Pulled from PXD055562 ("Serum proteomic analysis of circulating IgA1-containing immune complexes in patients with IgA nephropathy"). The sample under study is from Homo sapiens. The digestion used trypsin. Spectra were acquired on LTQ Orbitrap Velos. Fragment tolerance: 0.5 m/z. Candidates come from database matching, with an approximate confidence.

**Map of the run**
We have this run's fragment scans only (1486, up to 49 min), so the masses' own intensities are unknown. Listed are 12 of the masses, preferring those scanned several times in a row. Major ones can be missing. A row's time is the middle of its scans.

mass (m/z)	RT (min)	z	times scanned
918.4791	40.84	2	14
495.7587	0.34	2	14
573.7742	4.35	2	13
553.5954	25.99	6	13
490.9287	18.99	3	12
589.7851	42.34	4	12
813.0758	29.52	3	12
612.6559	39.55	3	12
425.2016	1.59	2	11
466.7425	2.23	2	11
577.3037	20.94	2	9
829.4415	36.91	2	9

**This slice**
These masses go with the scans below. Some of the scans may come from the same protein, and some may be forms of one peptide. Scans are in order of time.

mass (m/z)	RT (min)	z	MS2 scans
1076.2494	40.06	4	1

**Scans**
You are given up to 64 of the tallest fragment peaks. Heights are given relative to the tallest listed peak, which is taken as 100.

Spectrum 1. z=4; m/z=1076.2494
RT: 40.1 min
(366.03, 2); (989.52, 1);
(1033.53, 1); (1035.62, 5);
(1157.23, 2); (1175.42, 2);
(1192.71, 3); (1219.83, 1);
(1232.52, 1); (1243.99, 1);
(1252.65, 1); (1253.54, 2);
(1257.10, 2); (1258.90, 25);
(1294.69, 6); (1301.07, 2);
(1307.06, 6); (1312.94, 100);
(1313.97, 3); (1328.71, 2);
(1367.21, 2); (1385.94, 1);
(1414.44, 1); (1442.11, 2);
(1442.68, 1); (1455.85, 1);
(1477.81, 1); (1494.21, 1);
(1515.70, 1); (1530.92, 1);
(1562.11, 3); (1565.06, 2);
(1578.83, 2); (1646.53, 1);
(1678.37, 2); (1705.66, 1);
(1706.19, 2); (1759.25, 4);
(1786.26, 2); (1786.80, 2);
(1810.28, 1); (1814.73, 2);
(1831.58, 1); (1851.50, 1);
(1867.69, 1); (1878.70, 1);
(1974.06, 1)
Candidates:
#1 EDCVHFLVLTDVCGNRTYGVVAQYYRPLHDEYCFYN (low)
Source protein: DENN domain-containing protein 3 (DENND3, A2RUS2), if the peptide is right
Fragment annotation:
mz,ion
1312.94,y33-H2O 3+
1786.80,y30 2+

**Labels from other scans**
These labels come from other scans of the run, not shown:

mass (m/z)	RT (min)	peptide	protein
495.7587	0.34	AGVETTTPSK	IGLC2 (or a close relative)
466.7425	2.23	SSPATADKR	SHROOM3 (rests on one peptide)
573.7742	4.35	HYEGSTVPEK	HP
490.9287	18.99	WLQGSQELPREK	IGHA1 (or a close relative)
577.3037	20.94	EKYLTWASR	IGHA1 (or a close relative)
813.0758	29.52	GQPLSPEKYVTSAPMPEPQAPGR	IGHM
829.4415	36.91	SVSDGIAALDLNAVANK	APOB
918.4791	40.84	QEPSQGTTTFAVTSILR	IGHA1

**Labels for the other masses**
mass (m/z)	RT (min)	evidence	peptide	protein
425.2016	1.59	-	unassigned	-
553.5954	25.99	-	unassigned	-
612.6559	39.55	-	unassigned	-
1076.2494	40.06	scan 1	EDCVHFLVLTDVCGNRTYGVVAQYYRPLHDEYCFYN (uncertain)	DENND3, if the peptide is right
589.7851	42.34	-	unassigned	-